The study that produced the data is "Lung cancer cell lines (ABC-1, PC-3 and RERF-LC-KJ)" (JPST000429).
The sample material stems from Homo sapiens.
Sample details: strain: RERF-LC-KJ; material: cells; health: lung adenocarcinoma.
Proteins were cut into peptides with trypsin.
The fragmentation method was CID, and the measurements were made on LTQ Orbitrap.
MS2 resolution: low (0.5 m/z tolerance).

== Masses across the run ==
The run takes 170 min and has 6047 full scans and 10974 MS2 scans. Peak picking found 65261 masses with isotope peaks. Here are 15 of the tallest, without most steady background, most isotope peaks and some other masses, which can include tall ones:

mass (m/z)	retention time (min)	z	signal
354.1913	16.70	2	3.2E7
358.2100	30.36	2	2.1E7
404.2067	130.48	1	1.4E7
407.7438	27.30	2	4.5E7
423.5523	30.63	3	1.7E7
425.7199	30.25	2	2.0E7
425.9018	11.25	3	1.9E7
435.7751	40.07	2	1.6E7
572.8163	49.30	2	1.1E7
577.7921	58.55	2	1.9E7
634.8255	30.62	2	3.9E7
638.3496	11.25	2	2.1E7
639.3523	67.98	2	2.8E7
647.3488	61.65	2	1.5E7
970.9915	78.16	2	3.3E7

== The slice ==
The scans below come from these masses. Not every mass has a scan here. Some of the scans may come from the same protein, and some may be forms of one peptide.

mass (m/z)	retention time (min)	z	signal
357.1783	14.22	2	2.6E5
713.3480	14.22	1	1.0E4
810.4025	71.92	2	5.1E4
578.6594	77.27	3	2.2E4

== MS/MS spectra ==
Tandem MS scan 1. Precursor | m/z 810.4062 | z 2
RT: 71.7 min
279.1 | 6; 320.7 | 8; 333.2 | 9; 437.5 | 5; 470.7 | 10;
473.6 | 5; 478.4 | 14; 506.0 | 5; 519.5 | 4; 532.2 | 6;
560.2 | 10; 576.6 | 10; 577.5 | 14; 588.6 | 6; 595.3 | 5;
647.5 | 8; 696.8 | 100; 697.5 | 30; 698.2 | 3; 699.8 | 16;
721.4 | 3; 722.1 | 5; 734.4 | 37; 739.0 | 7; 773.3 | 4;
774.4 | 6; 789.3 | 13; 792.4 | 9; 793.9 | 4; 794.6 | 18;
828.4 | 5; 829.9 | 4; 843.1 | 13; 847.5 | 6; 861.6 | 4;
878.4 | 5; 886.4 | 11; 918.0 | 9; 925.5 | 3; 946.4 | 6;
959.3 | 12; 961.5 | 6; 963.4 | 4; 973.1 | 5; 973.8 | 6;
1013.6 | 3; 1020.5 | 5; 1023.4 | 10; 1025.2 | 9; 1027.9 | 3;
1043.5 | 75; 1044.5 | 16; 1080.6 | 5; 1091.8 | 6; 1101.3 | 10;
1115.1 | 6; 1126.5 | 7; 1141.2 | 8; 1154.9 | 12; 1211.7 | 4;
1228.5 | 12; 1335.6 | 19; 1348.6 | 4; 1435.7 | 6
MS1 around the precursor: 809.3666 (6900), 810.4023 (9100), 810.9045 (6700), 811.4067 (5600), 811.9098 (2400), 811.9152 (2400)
Suggested sequence: LASAAYPDPSKQKPM(+15.99)
Assignment confidence: strong, 90%
Interpreted peaks: 473.6 y8++; 577.5 b6+; 647.5 y5+; 734.4 y6+; 789.3 b8+; 886.4 b9+; 946.4 y8+; 1043.5 y9+; 1044.5 y9+ M+1; 1101.3 b11+; 1211.7 b12-H2O+; 1348.6 y12+; 1435.7 y13+

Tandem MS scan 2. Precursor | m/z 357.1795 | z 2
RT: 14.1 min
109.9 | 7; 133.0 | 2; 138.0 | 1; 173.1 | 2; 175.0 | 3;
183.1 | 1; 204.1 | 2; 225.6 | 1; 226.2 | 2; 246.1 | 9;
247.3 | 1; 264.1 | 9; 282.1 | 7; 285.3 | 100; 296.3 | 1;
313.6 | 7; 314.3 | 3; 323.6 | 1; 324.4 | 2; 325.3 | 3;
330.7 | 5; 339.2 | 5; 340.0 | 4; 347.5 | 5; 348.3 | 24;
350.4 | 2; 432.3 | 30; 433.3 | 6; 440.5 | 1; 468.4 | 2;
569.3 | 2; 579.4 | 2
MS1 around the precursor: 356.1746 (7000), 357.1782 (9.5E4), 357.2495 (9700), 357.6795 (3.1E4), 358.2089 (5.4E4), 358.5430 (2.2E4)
Suggested sequence: SSATYGK
Assignment confidence: very strong, 98%
Interpreted peaks: 175.0 b2+; 204.1 y2+; 246.1 b3+; 348.3 p-H2O++; 468.4 y4+

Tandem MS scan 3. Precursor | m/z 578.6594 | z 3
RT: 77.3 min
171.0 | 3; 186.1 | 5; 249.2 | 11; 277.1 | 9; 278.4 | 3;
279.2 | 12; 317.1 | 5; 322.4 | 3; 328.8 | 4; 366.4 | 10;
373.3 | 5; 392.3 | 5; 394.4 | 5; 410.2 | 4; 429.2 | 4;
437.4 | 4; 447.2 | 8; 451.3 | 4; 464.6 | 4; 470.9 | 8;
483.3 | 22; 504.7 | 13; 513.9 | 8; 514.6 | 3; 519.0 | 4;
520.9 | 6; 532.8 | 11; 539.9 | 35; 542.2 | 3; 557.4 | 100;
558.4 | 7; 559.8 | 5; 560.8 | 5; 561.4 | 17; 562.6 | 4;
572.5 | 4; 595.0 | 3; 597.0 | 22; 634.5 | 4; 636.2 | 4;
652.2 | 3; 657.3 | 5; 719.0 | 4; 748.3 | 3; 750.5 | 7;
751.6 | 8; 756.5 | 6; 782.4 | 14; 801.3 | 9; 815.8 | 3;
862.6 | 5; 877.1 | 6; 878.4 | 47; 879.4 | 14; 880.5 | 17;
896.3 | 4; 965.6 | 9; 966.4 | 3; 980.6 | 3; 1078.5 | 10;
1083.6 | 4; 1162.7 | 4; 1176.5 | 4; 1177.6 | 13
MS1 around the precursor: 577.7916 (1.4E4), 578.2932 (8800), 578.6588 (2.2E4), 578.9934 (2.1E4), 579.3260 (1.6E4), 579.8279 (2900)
Suggested sequence: VLVEPDAGAGVAVMKFK as its M+3 isotope
Assignment confidence: weak, 40%
Other contenders: DYLHLPPEIVPATLR [very weak, 5%]
Interpreted peaks (first sequence): 277.1 y2-NH3+ or y4++; 504.7 b11++ or y10++; 539.9 y11++; 1078.5 y11+

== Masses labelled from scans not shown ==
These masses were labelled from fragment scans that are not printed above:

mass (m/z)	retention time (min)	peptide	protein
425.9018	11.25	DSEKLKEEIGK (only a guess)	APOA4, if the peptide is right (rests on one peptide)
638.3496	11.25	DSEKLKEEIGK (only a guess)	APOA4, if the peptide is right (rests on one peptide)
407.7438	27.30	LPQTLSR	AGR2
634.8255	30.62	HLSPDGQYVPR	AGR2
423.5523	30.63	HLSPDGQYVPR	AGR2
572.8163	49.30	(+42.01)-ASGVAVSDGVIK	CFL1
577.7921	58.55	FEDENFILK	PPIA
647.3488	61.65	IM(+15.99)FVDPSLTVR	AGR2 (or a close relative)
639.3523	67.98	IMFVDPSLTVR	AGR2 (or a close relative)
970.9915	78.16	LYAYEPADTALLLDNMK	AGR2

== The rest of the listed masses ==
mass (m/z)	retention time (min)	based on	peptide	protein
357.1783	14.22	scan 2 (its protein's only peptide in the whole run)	SSATYGK	CCDC68 (or a close relative) (rests on one peptide)
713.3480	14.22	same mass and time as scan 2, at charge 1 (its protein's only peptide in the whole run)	SSATYGK	CCDC68 (or a close relative) (rests on one peptide)
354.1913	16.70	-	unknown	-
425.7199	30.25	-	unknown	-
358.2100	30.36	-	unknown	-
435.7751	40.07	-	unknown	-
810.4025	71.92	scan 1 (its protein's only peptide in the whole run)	LASAAYPDPSKQKPM(+15.99)	YARS1 (rests on one peptide)
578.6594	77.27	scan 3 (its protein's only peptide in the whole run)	VLVEPDAGAGVAVMKFK as its M+3 isotope (only a guess)	ECI1, if the peptide is right (rests on one peptide)
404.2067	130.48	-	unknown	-